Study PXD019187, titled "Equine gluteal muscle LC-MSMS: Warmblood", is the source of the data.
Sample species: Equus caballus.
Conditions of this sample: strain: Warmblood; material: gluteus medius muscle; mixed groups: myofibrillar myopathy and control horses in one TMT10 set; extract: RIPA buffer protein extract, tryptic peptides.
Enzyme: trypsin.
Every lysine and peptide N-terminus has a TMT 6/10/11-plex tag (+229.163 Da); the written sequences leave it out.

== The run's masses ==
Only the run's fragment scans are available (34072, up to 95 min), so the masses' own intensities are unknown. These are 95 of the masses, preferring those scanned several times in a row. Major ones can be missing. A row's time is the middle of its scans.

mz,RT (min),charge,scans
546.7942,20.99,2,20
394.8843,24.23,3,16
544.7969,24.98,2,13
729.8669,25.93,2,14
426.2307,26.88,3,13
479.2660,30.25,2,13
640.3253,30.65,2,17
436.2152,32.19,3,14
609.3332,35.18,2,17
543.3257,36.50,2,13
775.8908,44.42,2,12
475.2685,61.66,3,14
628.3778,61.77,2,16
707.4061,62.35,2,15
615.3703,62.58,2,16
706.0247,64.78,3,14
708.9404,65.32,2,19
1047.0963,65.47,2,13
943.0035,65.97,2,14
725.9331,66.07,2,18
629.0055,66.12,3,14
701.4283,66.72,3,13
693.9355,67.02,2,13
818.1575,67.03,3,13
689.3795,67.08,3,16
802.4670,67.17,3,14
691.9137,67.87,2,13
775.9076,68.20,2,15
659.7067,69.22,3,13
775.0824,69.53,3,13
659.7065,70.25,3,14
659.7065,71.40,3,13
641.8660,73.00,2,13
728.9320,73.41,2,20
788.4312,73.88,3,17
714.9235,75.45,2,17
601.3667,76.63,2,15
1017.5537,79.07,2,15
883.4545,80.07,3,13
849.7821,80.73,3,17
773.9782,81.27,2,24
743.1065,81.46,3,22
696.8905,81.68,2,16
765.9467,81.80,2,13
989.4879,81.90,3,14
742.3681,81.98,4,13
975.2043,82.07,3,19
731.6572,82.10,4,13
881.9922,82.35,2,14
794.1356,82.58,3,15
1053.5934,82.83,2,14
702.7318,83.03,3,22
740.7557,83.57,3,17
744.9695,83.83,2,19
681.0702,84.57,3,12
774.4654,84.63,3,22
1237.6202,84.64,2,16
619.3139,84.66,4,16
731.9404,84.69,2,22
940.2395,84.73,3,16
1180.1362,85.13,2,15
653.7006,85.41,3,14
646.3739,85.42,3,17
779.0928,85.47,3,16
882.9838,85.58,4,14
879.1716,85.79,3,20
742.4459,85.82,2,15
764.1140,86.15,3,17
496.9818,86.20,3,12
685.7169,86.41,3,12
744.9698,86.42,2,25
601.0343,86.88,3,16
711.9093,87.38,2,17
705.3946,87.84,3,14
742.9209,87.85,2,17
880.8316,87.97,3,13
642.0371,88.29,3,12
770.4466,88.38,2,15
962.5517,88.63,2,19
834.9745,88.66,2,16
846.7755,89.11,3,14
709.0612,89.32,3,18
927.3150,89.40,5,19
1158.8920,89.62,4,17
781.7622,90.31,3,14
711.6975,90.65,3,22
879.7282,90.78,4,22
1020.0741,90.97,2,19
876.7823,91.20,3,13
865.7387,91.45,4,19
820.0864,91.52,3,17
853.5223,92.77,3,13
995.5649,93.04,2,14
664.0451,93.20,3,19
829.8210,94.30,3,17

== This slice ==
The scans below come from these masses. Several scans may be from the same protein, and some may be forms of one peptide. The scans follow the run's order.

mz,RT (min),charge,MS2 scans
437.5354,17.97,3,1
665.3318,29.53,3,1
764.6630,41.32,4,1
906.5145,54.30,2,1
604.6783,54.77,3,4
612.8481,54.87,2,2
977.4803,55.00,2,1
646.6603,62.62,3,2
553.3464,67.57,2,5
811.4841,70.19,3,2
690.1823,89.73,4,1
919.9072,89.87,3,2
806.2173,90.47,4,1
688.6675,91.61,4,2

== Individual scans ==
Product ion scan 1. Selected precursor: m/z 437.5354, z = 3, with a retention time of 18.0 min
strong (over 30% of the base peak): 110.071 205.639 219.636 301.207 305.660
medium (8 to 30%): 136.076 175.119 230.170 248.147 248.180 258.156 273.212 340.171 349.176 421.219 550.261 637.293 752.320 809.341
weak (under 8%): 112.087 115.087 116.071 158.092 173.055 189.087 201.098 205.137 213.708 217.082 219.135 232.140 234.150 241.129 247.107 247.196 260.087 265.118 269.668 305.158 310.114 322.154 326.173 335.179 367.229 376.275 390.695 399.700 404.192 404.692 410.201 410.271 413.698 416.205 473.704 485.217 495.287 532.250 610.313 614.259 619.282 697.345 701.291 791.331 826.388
Leading candidate: AHGDSEYM(ox)R
Reliability: very high, 99%
Labelled peaks: 110.071 imm H, 112.087 imm R-NH3, 136.076 imm Y, 158.092 y1-NH3, 173.055 internal-GD, 175.119 y1, 189.087 internal-SE-CO, 217.082 internal-SE, 219.636 b2++, 230.170 intact tag, 248.147 b3++, 258.156 y2-CH4SO, 260.087 internal-GDS, 273.212 a1, 301.207 b1, 305.660 b4++, 310.114 internal-HGD, 322.154 y2, 340.171 b5-H2O++, 349.176 b5++, 404.692 b6-H2O++, 410.271 a2, 413.698 b6++, 416.205 precursor-CH4SO+++, 421.219 y3-CH4SO, 485.217 y3, 495.287 b3, 550.261 y4-CH4SO, 610.313 b4, 614.259 y4, 637.293 y5-CH4SO, 697.345 b5, 701.291 y5, 752.320 y6-CH4SO, 809.341 y7-CH4SO, 826.388 b6

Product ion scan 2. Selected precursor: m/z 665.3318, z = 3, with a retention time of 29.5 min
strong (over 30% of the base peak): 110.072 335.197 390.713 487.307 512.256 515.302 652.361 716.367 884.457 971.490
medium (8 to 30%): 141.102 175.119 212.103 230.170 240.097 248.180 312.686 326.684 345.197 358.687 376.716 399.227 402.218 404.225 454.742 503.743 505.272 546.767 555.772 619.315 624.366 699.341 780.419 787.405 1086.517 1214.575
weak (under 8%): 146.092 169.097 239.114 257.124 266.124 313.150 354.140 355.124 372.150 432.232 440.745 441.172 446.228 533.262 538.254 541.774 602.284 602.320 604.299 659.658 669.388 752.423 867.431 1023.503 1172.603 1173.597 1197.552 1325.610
Leading candidate: DGLHQQDSPAPNTGTAR
Reliability: very high, 99%
Labelled peaks: 110.072 imm H, 141.102 internal-PA-CO, 169.097 internal-PA, 175.119 y1, 212.103 internal-PN, 230.170 intact tag, 257.124 internal-QQ, 266.124 internal-HQ, 313.150 internal-PNT, 326.684 b4++, 345.197 b1, 358.687 y7++, 372.150 internal-QQD, 390.713 b5++, 402.218 b2, 404.225 y4, 446.228 b6-NH3++, 454.742 b6++, 487.307 a3, 503.743 b7-NH3++, 505.272 y5, 512.256 b7++, 515.302 b3, 546.767 b8-H2O++, 555.772 b8++, 602.284 y6-NH3, 604.299 b9++, 619.315 y6, 624.366 a4, 652.361 b4, 659.658 precursor-NH3+++, 699.341 y7-NH3, 716.367 y7, 752.423 a5, 780.419 b5, 787.405 y8, 867.431 y9-NH3, 884.457 y9, 971.490 y10, 1023.503 b7, 1086.517 y11, 1197.552 y12-NH3, 1214.575 y12, 1325.610 y13-NH3

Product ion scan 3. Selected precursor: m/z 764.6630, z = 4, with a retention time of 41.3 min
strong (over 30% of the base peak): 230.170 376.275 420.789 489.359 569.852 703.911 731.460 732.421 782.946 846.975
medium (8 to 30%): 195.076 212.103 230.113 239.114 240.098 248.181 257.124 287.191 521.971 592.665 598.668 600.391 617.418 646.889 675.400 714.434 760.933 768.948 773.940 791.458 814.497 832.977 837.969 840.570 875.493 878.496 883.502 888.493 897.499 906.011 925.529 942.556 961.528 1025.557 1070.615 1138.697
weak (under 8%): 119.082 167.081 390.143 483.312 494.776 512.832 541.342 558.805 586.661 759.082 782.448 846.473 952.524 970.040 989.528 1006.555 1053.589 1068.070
Leading candidate: GPVKPSGGPGGGGTQTQQQM(ox)NQLK
Reliability: very high, 99%
Labelled peaks: 212.103 internal-GGP, 230.113 internal-TQ, 230.170 intact tag, 257.124 internal-QQ, 287.191 b1, 376.275 y1, 390.143 internal-QM(ox)N, 420.789 b4++, 483.312 b3, 489.359 y2, 512.832 b6++, 541.342 b7++, 569.852 b8++, 600.391 y3-NH3, 617.418 y3, 646.889 b10++, 675.400 b11++, 703.911 b12++, 714.434 y4-NH3, 731.460 y4, 732.421 b13++, 773.940 b14-H2O++, 782.946 b14++, 814.497 y5-CH4SO, 837.969 b15-H2O++, 840.570 b4, 846.975 b15++, 878.496 y5, 888.493 b16-H2O++, 897.499 b16++, 942.556 y6-CH4SO, 952.524 b17-H2O++, 961.528 b17++, 989.528 y6-NH3, 1006.555 y6, 1025.557 b18++, 1070.615 y7-CH4SO, 1138.697 b8

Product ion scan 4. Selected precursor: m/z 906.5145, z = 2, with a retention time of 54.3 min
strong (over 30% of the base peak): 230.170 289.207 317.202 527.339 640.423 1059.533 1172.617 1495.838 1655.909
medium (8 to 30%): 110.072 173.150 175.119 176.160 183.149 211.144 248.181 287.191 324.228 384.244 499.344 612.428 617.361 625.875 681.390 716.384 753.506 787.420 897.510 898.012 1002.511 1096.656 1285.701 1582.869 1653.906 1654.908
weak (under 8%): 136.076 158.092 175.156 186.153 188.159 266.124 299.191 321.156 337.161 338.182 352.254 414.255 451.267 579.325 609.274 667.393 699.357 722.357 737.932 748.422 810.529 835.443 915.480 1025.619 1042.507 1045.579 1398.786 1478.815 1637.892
Leading candidate: SPILLGSQAHQIYR
Reliability: very high, 99%
Labelled peaks: 110.072 imm H, 136.076 imm Y, 158.092 y1-NH3, 175.119 y1, 183.149 internal-PI-CO, 211.144 internal-PI, 230.170 intact tag, 266.124 internal-HQ, 289.207 a1, 317.202 b1, 321.156 y2-NH3, 324.228 internal-PIL, 337.161 internal-QAH, 338.182 y2, 414.255 b2, 451.267 y3, 499.344 a3, 527.339 b3, 579.325 y4, 612.428 a4, 617.361 b10++, 640.423 b4, 681.390 b11++, 699.357 y5-NH3, 716.384 y5, 737.932 b12++, 748.422 y13++, 753.506 b5, 787.420 y6, 810.529 b6, 897.510 precursor-H2O++, 898.012 precursor-NH3++, 915.480 y7, 1002.511 y8, 1025.619 b8, 1042.507 y9-NH3, 1059.533 y9, 1096.656 b9, 1172.617 y10, 1285.701 y11, 1398.786 y12, 1478.815 y13-NH3, 1495.838 y13

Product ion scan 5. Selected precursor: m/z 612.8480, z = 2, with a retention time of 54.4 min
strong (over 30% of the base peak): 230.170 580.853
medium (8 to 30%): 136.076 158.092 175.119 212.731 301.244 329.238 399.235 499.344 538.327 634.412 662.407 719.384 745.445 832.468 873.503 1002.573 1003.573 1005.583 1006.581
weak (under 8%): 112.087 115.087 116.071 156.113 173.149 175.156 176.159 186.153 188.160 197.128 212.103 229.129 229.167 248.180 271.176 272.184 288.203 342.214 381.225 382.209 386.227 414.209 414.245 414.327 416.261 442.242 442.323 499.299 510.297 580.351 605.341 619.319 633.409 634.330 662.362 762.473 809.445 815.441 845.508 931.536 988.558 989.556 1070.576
Leading candidate: VLGYM(ox)QLR
Reliability: very high, 99%
Labelled peaks: 112.087 imm R-NH3, 136.076 imm Y, 158.092 y1-NH3, 175.119 y1, 230.170 intact tag, 271.176 y2-NH3, 288.203 y2, 301.244 a1, 329.238 b1, 399.235 y3-NH3, 414.327 a2, 416.261 y3, 442.323 b2, 499.299 y4-CH4SO, 499.344 b3, 580.853 precursor-CH4SO++, 634.412 a4, 662.362 y5-CH4SO, 662.407 b4, 719.384 y6-CH4SO, 745.445 b5-CH4SO, 809.445 b5, 832.468 y7-CH4SO, 873.503 b6-CH4SO

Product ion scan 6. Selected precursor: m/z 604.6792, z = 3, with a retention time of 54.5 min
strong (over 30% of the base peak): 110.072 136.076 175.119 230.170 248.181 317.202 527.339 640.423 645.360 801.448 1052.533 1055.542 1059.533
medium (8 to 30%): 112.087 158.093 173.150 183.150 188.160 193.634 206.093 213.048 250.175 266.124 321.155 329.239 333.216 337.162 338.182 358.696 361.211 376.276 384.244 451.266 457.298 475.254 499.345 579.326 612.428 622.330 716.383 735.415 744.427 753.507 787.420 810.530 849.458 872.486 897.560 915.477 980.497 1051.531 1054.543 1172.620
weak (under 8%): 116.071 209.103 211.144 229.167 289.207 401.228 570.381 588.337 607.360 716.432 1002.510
Same neutral mass as scan 4, at another charge and at about the same time. The peaks in common include scan 4's y3, y4, y5, y6, y7, y8, y9 and y10.
Leading candidate: SPILLGSQAHQIYR
Reliability: very high, 99%
Labelled peaks: 110.072 imm H, 112.087 imm R-NH3, 136.076 imm Y, 158.093 y1-NH3, 175.119 y1, 183.150 internal-PI-CO, 209.103 internal-AH, 211.144 internal-PI, 230.170 intact tag, 266.124 internal-HQ, 289.207 a1, 317.202 b1, 321.155 y2-NH3, 337.162 internal-QAH, 338.182 y2, 358.696 y5++, 451.266 y3, 499.345 a3, 527.339 b3, 579.326 y4, 612.428 a4, 640.423 b4, 716.383 y5, 753.507 b5, 787.420 y6, 810.530 b6, 897.560 b7, 915.477 y7, 1002.510 y8, 1059.533 y9, 1172.620 y10
Another precursor seems to contribute: MNLGVGAYR/2 at m/z 605.33, with 475.254 b2, 588.337 b3, 622.330 y6, 645.360 b4, 735.415 y7, 744.427 b5, 801.448 b6, 849.458 y8, 872.486 b7

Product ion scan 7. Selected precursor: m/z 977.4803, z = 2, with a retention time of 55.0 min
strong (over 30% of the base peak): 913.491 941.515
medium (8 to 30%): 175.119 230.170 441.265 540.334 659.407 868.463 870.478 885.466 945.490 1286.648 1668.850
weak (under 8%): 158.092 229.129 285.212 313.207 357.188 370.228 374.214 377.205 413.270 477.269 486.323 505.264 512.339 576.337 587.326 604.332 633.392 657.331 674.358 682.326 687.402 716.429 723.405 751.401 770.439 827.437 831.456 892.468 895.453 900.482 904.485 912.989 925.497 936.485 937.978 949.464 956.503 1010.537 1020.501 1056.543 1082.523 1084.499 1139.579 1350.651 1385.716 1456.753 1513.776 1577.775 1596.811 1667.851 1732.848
Leading candidate: M(ox)GAVFM(ox)DAPVSGGVGAAR
Reliability: very high, 99%
Labelled peaks: 158.092 y1-NH3, 175.119 y1, 229.129 y2-NH3, 230.170 intact tag, 357.188 y4-NH3, 370.228 b2-CH4SO, 374.214 y4, 377.205 b1, 441.265 b3-CH4SO, 477.269 a3, 505.264 b3, 540.334 b4-CH4SO, 576.337 a4, 587.326 y7, 604.332 b4, 657.331 y8-NH3, 674.358 y8, 687.402 b5-CH4SO, 723.405 a5, 751.401 b5, 870.478 y10, 941.515 y11, 945.490 precursor-CH4SO++, 949.464 b7-CH4SO, 1020.501 b8-CH4SO, 1056.543 y12, 1084.499 b8, 1139.579 y13-CH4SO, 1286.648 y14-CH4SO, 1350.651 y14, 1385.716 y15-CH4SO, 1456.753 y16-CH4SO, 1513.776 y17-CH4SO, 1577.775 y17

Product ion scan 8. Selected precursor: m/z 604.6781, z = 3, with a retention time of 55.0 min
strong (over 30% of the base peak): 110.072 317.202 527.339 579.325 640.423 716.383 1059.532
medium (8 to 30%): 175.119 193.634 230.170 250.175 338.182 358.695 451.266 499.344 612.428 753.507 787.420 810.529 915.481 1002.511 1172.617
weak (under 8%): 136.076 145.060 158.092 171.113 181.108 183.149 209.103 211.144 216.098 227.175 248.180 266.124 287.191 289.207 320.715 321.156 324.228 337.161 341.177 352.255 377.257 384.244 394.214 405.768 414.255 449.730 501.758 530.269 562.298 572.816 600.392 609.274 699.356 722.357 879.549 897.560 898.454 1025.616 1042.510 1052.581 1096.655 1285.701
The same neutral mass as scan 4, in a different charge state. Shared peaks include that scan's y4, y5, y6, y7, y8, y9, y10 and y11.
Leading candidate: SPILLGSQAHQIYR
Reliability: very high, 99%
Labelled peaks: 110.072 imm H, 136.076 imm Y, 145.060 internal-GS, 158.092 y1-NH3, 171.113 internal-LG, 175.119 y1, 181.108 internal-AH-CO, 183.149 internal-PI-CO, 209.103 internal-AH, 211.144 internal-PI, 216.098 internal-SQ, 227.175 internal-IL, 230.170 intact tag, 266.124 internal-HQ, 289.207 a1, 317.202 b1, 321.156 y2-NH3, 324.228 internal-PIL, 337.161 internal-QAH, 338.182 y2, 358.695 y5++, 394.214 y6++, 414.255 b2, 449.730 y7-NH3++, 451.266 y3, 499.344 a3, 501.758 y8++, 527.339 b3, 530.269 y9++, 562.298 y4-NH3, 579.325 y4, 612.428 a4, 640.423 b4, 699.356 y5-NH3, 716.383 y5, 753.507 b5, 787.420 y6, 810.529 b6, 879.549 b7-H2O, 897.560 b7, 898.454 y7-NH3, 915.481 y7, 1002.511 y8, 1025.616 b8, 1042.510 y9-NH3, 1059.532 y9, 1096.655 b9, 1172.617 y10, 1285.701 y11

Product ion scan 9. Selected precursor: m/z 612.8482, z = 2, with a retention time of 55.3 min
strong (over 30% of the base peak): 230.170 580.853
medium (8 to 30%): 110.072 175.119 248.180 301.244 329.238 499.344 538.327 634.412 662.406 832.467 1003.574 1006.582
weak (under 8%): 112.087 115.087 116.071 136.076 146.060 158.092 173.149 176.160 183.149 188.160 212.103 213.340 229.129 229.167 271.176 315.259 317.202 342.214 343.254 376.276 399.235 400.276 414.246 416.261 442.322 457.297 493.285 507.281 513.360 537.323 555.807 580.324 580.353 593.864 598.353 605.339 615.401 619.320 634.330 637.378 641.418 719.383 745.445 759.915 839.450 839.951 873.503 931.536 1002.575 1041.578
Same precursor as scan 5. Recurring here: scan 5's b1, b2, b3, b4, y1 and y3.
Leading candidate: VLGYM(ox)QLR
Reliability: very high, 99%
Labelled peaks: 112.087 imm R-NH3, 136.076 imm Y, 158.092 y1-NH3, 175.119 y1, 230.170 intact tag, 271.176 y2-NH3, 301.244 a1, 329.238 b1, 399.235 y3-NH3, 416.261 y3, 442.322 b2, 499.344 b3, 580.853 precursor-CH4SO++, 634.412 a4, 662.406 b4, 719.383 y6-CH4SO, 745.445 b5-CH4SO, 832.467 y7-CH4SO, 873.503 b6-CH4SO

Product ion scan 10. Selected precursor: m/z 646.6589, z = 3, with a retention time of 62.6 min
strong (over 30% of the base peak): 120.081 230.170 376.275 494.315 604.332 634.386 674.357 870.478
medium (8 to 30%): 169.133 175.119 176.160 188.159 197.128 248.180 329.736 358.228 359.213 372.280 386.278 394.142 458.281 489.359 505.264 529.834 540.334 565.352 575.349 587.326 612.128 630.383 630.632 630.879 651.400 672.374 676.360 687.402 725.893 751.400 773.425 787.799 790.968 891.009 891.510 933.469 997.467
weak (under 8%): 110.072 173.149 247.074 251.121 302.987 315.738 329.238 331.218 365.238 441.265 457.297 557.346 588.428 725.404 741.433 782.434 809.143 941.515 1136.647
Relative to scan 7, the neutral mass is about 15.99 Da lighter. Recurring here: that scan's b3, b4, b5, y1, y7, y8, y10 and y11.
Leading candidate: M(ox)GAVFMDAPVSGGVGAAR
Reliability: very high, 99%
Labelled peaks: 120.081 imm F, 175.119 y1, 230.170 intact tag, 394.142 internal-FMD, 441.265 b3-CH4SO, 505.264 b3, 540.334 b4-CH4SO, 587.326 y7, 604.332 b4, 674.357 y8, 687.402 b5-CH4SO, 751.400 b5, 773.425 y9, 870.478 y10, 933.469 b7-CH4SO, 941.515 y11, 997.467 b7

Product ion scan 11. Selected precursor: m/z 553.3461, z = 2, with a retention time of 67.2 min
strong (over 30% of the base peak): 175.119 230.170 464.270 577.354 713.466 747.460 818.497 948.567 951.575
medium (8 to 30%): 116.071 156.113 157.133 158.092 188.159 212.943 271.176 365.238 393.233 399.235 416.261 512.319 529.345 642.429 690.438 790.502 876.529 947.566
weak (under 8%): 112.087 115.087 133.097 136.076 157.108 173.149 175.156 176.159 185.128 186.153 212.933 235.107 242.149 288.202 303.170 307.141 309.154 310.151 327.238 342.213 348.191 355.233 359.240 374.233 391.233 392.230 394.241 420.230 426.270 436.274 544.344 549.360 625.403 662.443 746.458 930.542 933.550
Leading candidate: YALIGALR
Reliability: very high, 99%
Labelled peaks: 112.087 imm R-NH3, 136.076 imm Y, 157.108 y1-H2O, 157.133 internal-AL-CO, 158.092 y1-NH3, 175.119 y1, 185.128 internal-AL, 230.170 intact tag, 242.149 internal-IGA, 271.176 y2-NH3, 288.202 y2, 342.213 y3-NH3, 355.233 internal-ALIG, 359.240 y3, 365.238 a1, 393.233 b1, 399.235 y4-NH3, 416.261 y4, 436.274 a2, 464.270 b2, 512.319 y5-NH3, 529.345 y5, 544.344 precursor-H2O++, 549.360 a3, 577.354 b3, 625.403 y6-NH3, 642.429 y6, 662.443 a4, 690.438 b4, 713.466 y7, 747.460 b5, 790.502 a6, 818.497 b6

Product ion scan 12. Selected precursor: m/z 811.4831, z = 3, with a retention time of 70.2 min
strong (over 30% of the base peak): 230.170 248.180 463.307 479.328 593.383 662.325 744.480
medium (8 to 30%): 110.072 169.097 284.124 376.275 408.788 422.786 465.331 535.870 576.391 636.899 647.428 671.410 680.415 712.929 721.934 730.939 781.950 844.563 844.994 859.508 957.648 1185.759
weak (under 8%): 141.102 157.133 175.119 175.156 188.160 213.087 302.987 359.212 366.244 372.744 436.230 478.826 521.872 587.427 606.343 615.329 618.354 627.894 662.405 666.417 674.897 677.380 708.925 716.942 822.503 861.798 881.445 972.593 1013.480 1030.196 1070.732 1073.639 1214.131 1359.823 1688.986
Leading candidate: KGSLLIDSSTIDPAISK
Reliability: very high, 99%
Labelled peaks: 141.102 internal-PA-CO, 169.097 internal-PA, 213.087 internal-DP, 230.170 intact tag, 284.124 internal-DPA, 366.244 b3++, 372.744 y5++, 376.275 y1, 422.786 b4++, 463.307 y2, 479.328 b5++, 535.870 b6++, 576.391 y3, 587.427 b1, 593.383 b7++, 627.894 b8-H2O++, 636.899 b8++, 647.428 y4, 671.410 b9-H2O++, 680.415 b9++, 721.934 b10-H2O++, 730.939 b10++, 744.480 y5, 844.563 b4, 844.994 b12++, 859.508 y6, 957.648 b5, 972.593 y7, 1070.732 b6, 1073.639 y8, 1185.759 b7, 1359.823 b9, 1688.986 b12

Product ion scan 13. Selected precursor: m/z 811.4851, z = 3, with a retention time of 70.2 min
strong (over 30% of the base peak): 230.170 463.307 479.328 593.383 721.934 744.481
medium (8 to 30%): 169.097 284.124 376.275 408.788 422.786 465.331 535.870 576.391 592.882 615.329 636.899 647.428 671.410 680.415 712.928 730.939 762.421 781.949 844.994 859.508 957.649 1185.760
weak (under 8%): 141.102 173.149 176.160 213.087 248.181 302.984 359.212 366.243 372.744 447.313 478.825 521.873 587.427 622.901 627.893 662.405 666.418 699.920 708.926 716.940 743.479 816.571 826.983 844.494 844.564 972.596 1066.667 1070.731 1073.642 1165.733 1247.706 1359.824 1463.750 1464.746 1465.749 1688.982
The same precursor as scan 12 and at about the same time. Shared peaks include scan 12's y2, y3, y4, y5, y5++, y6, y7 and y8.
Leading candidate: KGSLLIDSSTIDPAISK
Reliability: very high, 99%
Labelled peaks: 141.102 internal-PA-CO, 169.097 internal-PA, 213.087 internal-DP, 230.170 intact tag, 284.124 internal-DPA, 366.243 b3++, 372.744 y5++, 376.275 y1, 422.786 b4++, 463.307 y2, 479.328 b5++, 535.870 b6++, 576.391 y3, 587.427 b1, 593.383 b7++, 627.893 b8-H2O++, 636.899 b8++, 647.428 y4, 671.410 b9-H2O++, 680.415 b9++, 721.934 b10-H2O++, 730.939 b10++, 744.481 y5, 816.571 a4, 844.564 b4, 844.994 b12++, 859.508 y6, 957.649 b5, 972.596 y7, 1070.731 b6, 1073.642 y8, 1185.760 b7, 1247.706 y10, 1359.824 b9, 1688.982 b12

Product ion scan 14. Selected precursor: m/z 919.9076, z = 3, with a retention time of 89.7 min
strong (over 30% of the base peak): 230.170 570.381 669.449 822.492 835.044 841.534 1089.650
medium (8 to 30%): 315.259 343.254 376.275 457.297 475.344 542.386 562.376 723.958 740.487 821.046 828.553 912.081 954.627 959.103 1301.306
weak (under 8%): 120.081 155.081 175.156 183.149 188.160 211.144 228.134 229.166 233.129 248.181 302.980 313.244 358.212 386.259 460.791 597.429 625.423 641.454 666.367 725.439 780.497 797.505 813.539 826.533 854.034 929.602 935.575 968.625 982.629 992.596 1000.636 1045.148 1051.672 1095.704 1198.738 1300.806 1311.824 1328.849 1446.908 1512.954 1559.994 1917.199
Leading candidate: LNLVATPLFLKPGIPYSVK
Reliability: very high, 99%
Labelled peaks: 120.081 imm F, 155.081 internal-PG, 183.149 internal-PL-CO, 211.144 internal-PL, 228.134 internal-NL, 230.170 intact tag, 315.259 a1, 343.254 b1, 358.212 internal-PLF, 376.275 y1, 457.297 b2, 475.344 y2, 542.386 a3, 562.376 y3, 570.381 b3, 625.423 internal-LKPG, 641.454 a4, 669.449 b4, 723.958 y9++, 725.439 y4, 740.487 b5, 780.497 y10++, 813.539 a6, 822.492 y5, 826.533 b11-NH3++, 828.553 internal-PLFLK, 835.044 b11++, 841.534 b6, 854.034 y11++, 912.081 b13++, 935.575 y6, 959.103 y13++, 968.625 b14++, 992.596 y7, 1045.148 y15++, 1051.672 b8, 1089.650 y8, 1198.738 b9, 1311.824 b10, 1446.908 y9, 1559.994 y10, 1917.199 y13

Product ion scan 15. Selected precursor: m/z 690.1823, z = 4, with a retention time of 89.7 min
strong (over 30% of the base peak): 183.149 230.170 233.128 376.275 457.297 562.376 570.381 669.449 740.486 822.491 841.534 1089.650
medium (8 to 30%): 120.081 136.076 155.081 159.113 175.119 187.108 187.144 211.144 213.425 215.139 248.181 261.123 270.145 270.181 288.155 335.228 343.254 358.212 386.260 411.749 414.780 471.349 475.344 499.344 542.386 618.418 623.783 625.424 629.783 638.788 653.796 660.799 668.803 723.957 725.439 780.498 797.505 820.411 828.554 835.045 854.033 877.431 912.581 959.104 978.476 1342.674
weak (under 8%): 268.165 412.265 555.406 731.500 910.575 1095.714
Same neutral mass as scan 14, in a different charge state and at about the same time. Recurring here: scan 14's y3, y4, y5, y8, y9++, y10++, y11++ and y13++.
Leading candidate: LNLVATPLFLKPGIPYSVK
Reliability: very high, 99%
Labelled peaks: 120.081 imm F, 136.076 imm Y, 155.081 internal-PG, 159.113 internal-SV-CO, 183.149 internal-PL-CO, 187.108 internal-SV, 211.144 internal-PL, 230.170 intact tag, 233.128 internal-PY-CO, 261.123 internal-PY, 268.165 internal-PGI, 270.145 internal-ATP, 343.254 b1, 358.212 internal-PLF, 376.275 y1, 411.749 y5++, 457.297 b2, 471.349 internal-LK, 475.344 y2, 542.386 a3, 562.376 y3, 570.381 b3, 618.418 internal-FLK, 625.424 internal-LKPG, 669.449 b4, 723.957 y9++, 725.439 y4, 731.500 internal-LFLK, 740.486 b5, 780.498 y10++, 822.491 y5, 828.554 internal-PLFLK, 835.045 b11++, 841.534 b6, 854.033 y11++, 910.575 y12++, 959.104 y13++, 1089.650 y8

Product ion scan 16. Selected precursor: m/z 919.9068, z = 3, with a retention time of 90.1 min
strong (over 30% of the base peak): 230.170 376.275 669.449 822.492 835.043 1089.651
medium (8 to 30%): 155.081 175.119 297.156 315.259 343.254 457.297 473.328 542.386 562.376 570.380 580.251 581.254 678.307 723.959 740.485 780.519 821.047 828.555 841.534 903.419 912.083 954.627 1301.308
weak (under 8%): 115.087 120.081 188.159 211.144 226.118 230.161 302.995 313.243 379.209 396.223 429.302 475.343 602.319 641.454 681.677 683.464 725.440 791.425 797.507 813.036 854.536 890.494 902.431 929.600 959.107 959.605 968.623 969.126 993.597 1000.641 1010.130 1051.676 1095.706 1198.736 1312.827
The same neutral mass as scan 15, in a different charge state and at about the same time. Shared peaks include that scan's y1, y2, y3, y4, y5, y8, y9++ and y13++.
Leading candidate: LNLVATPLFLKPGIPYSVK
Reliability: very high, 99%
Labelled peaks: 120.081 imm F, 155.081 internal-PG, 211.144 internal-PL, 230.170 intact tag, 315.259 a1, 343.254 b1, 376.275 y1, 429.302 a2, 457.297 b2, 475.343 y2, 542.386 a3, 562.376 y3, 570.380 b3, 641.454 a4, 669.449 b4, 723.959 y9++, 725.440 y4, 740.485 b5, 822.492 y5, 828.555 internal-PLFLK, 835.043 b11++, 841.534 b6, 912.083 b13++, 959.107 y13++, 959.605 y13++ isotope, 968.623 b14++, 969.126 b14++ isotope, 1051.676 b8, 1089.651 y8, 1198.736 b9

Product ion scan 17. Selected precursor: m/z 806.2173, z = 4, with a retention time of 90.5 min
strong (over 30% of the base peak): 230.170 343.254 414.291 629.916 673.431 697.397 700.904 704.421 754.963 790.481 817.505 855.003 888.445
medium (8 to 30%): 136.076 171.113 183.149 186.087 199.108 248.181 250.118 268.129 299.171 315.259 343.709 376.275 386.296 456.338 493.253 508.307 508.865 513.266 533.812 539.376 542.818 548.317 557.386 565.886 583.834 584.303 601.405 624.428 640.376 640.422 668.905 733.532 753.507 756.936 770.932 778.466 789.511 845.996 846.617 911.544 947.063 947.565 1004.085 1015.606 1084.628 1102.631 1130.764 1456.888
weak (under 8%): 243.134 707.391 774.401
Leading candidate: IITM(ox)LPTSINAIEAYSGANGILKK
Reliability: very high, 99%
Labelled peaks: 136.076 imm Y, 171.113 internal-GI, 186.087 internal-NA, 199.108 internal-PT, 230.170 intact tag, 243.134 internal-IE, 299.171 internal-INA, 315.259 a1, 343.254 b1, 376.275 y1, 456.338 b2, 508.865 y5++, 513.266 internal-PTSIN, 539.376 b3-H2O, 557.386 b3, 565.886 y6++, 584.303 internal-PTSINA, 601.405 y7++, 629.916 y8++, 640.422 b4-CH4SO, 673.431 y9++, 704.421 b4, 733.532 y2, 753.507 b5-CH4SO, 754.963 y10++, 789.511 a5, 790.481 y11++, 817.505 b5, 845.996 y12-H2O++, 846.617 y3, 855.003 y12++, 911.544 y13++, 947.063 y14++, 947.565 y14++ isotope, 1004.085 y15++, 1015.606 b7, 1084.628 b8-H2O, 1102.631 b8, 1130.764 y6

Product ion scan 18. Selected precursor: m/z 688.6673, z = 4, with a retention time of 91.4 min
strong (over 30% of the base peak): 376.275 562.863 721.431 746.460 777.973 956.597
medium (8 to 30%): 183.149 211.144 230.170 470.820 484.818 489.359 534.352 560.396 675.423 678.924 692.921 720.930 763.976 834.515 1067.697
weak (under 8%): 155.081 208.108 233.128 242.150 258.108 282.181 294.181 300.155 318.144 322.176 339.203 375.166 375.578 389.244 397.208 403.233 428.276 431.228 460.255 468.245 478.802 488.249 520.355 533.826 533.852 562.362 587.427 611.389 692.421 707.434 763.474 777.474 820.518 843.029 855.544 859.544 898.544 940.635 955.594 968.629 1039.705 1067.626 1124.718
Leading candidate: KGPNIVGPYGLLQPIADALK
Reliability: very high, 99%
Labelled peaks: 155.081 internal-GP, 183.149 internal-PI-CO, 211.144 internal-PI, 230.170 intact tag, 242.150 internal-LQ, 258.108 internal-ADA, 282.181 internal-PIA, 300.155 internal-IAD, 318.144 internal-GPY, 339.203 internal-LQP, 375.166 internal-GPYG, 376.275 y1, 397.208 internal-PIAD, 428.276 b4++, 431.228 internal-PYGL, 468.245 internal-PIADA, 478.802 y7++, 484.818 b5++, 489.359 y2, 533.826 y8-H2O++, 534.352 b6++, 560.396 y3, 562.863 b7++, 587.427 b1, 611.389 b8++, 675.423 y4, 692.921 b9++, 721.431 b10++, 746.460 y5, 777.973 b11++, 834.515 b12++, 855.544 b4, 859.544 y6, 898.544 b13++, 940.635 a5, 956.597 y7, 968.629 b5, 1039.705 a6, 1067.626 y8-NH3, 1067.697 b6, 1124.718 b7

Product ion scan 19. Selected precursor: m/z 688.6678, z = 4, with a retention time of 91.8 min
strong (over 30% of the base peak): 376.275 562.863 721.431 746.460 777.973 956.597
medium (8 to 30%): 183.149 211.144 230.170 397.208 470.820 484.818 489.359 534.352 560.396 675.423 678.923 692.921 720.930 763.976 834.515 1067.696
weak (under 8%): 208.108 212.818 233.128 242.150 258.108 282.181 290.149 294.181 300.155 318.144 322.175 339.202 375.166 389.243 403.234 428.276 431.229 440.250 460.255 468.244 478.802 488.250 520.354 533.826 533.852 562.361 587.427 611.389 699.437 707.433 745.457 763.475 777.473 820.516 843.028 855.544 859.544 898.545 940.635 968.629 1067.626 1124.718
Same precursor as scan 18 and at about the same time. The peaks in common include that scan's y1, y2, y3, y4, y5, y6, y7 and y7++.
Leading candidate: KGPNIVGPYGLLQPIADALK
Reliability: very high, 99%
Labelled peaks: 183.149 internal-PI-CO, 211.144 internal-PI, 230.170 intact tag, 242.150 internal-LQ, 258.108 internal-ADA, 282.181 internal-PIA, 300.155 internal-IAD, 318.144 internal-GPY, 339.202 internal-LQP, 375.166 internal-GPYG, 376.275 y1, 397.208 internal-PIAD, 428.276 b4++, 431.229 internal-PYGL, 468.244 internal-PIADA, 478.802 y7++, 484.818 b5++, 489.359 y2, 533.826 y8-H2O++, 534.352 b6++, 560.396 y3, 562.863 b7++, 587.427 b1, 611.389 b8++, 675.423 y4, 692.921 b9++, 721.431 b10++, 746.460 y5, 777.973 b11++, 834.515 b12++, 855.544 b4, 859.544 y6, 898.545 b13++, 940.635 a5, 956.597 y7, 968.629 b5, 1067.626 y8-NH3, 1067.696 b6, 1124.718 b7

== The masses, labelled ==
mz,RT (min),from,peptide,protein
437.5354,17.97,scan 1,AHGDSEYM(ox)R,Complement C5 (A0A9L0RMF3)
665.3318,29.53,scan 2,DGLHQQDSPAPNTGTAR,Complement C5 (A0A9L0RMF3)
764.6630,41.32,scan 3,GPVKPSGGPGGGGTQTQQQM(ox)NQLK,DDX6
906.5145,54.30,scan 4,SPILLGSQAHQIYR,HIBADH
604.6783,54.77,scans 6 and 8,SPILLGSQAHQIYR,HIBADH
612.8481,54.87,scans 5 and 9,VLGYM(ox)QLR,MT-ND1
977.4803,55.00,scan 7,M(ox)GAVFM(ox)DAPVSGGVGAAR,HIBADH
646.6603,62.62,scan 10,M(ox)GAVFMDAPVSGGVGAAR,HIBADH
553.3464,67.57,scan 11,YALIGALR,MT-ND1
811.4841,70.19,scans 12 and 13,KGSLLIDSSTIDPAISK,HIBADH
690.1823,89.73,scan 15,LNLVATPLFLKPGIPYSVK,Complement C5 (A0A9L0RMF3)
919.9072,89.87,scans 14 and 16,LNLVATPLFLKPGIPYSVK,Complement C5 (A0A9L0RMF3)
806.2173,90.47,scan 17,IITM(ox)LPTSINAIEAYSGANGILKK,HIBADH
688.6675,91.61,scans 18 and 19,KGPNIVGPYGLLQPIADALK,MT-ND1

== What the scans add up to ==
- Scans 1, 2, 14, 15 and 16: 3 peptides of Complement C5 (C5, A0A9L0RMF3). These scans cover residues 354-372, 1230-1246 and 1393-1401 of its 1679 residues.
- Scans 4, 6, 7, 8, 10, 12, 13 and 17: 4 peptides of 3-hydroxyisobutyrate dehydrogenase (HIBADH, F6XXT9). These scans cover residues 181-204, 207-223, 232-249 and 380-393 of its 418 residues.
- Scans 5, 9, 11, 18 and 19: 3 peptides of NADH-ubiquinone oxidoreductase chain 1 (MT-ND1, P48652). These scans cover residues 27-54 and 127-134 of its 318 residues.